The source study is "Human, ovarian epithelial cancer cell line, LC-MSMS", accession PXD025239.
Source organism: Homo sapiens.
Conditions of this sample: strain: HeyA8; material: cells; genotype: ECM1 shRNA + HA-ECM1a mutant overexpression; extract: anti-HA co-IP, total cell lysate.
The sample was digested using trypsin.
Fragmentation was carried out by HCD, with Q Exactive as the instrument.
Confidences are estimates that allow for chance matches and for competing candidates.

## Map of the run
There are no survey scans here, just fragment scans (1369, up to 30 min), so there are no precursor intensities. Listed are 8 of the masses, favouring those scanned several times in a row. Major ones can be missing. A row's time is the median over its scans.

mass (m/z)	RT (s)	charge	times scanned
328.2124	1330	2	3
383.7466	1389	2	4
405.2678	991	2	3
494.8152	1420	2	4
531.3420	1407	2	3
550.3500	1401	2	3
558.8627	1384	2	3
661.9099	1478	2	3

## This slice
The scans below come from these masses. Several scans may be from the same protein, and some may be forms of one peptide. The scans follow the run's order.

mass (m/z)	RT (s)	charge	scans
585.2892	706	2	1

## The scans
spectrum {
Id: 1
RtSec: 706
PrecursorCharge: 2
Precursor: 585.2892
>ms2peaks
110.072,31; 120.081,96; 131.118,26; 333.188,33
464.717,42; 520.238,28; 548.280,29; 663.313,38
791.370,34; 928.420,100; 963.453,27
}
Ranked matches:
1) QLHSSPGNSSR (fairly confident)
Identified fragments: y5 (520.238), y8 (791.370), y9 (928.420), y9++ (464.717), imm. H (110.072)

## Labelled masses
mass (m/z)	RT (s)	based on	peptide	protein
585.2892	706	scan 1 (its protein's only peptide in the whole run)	QLHSSPGNSSR	CRYBG1 (rests on one peptide)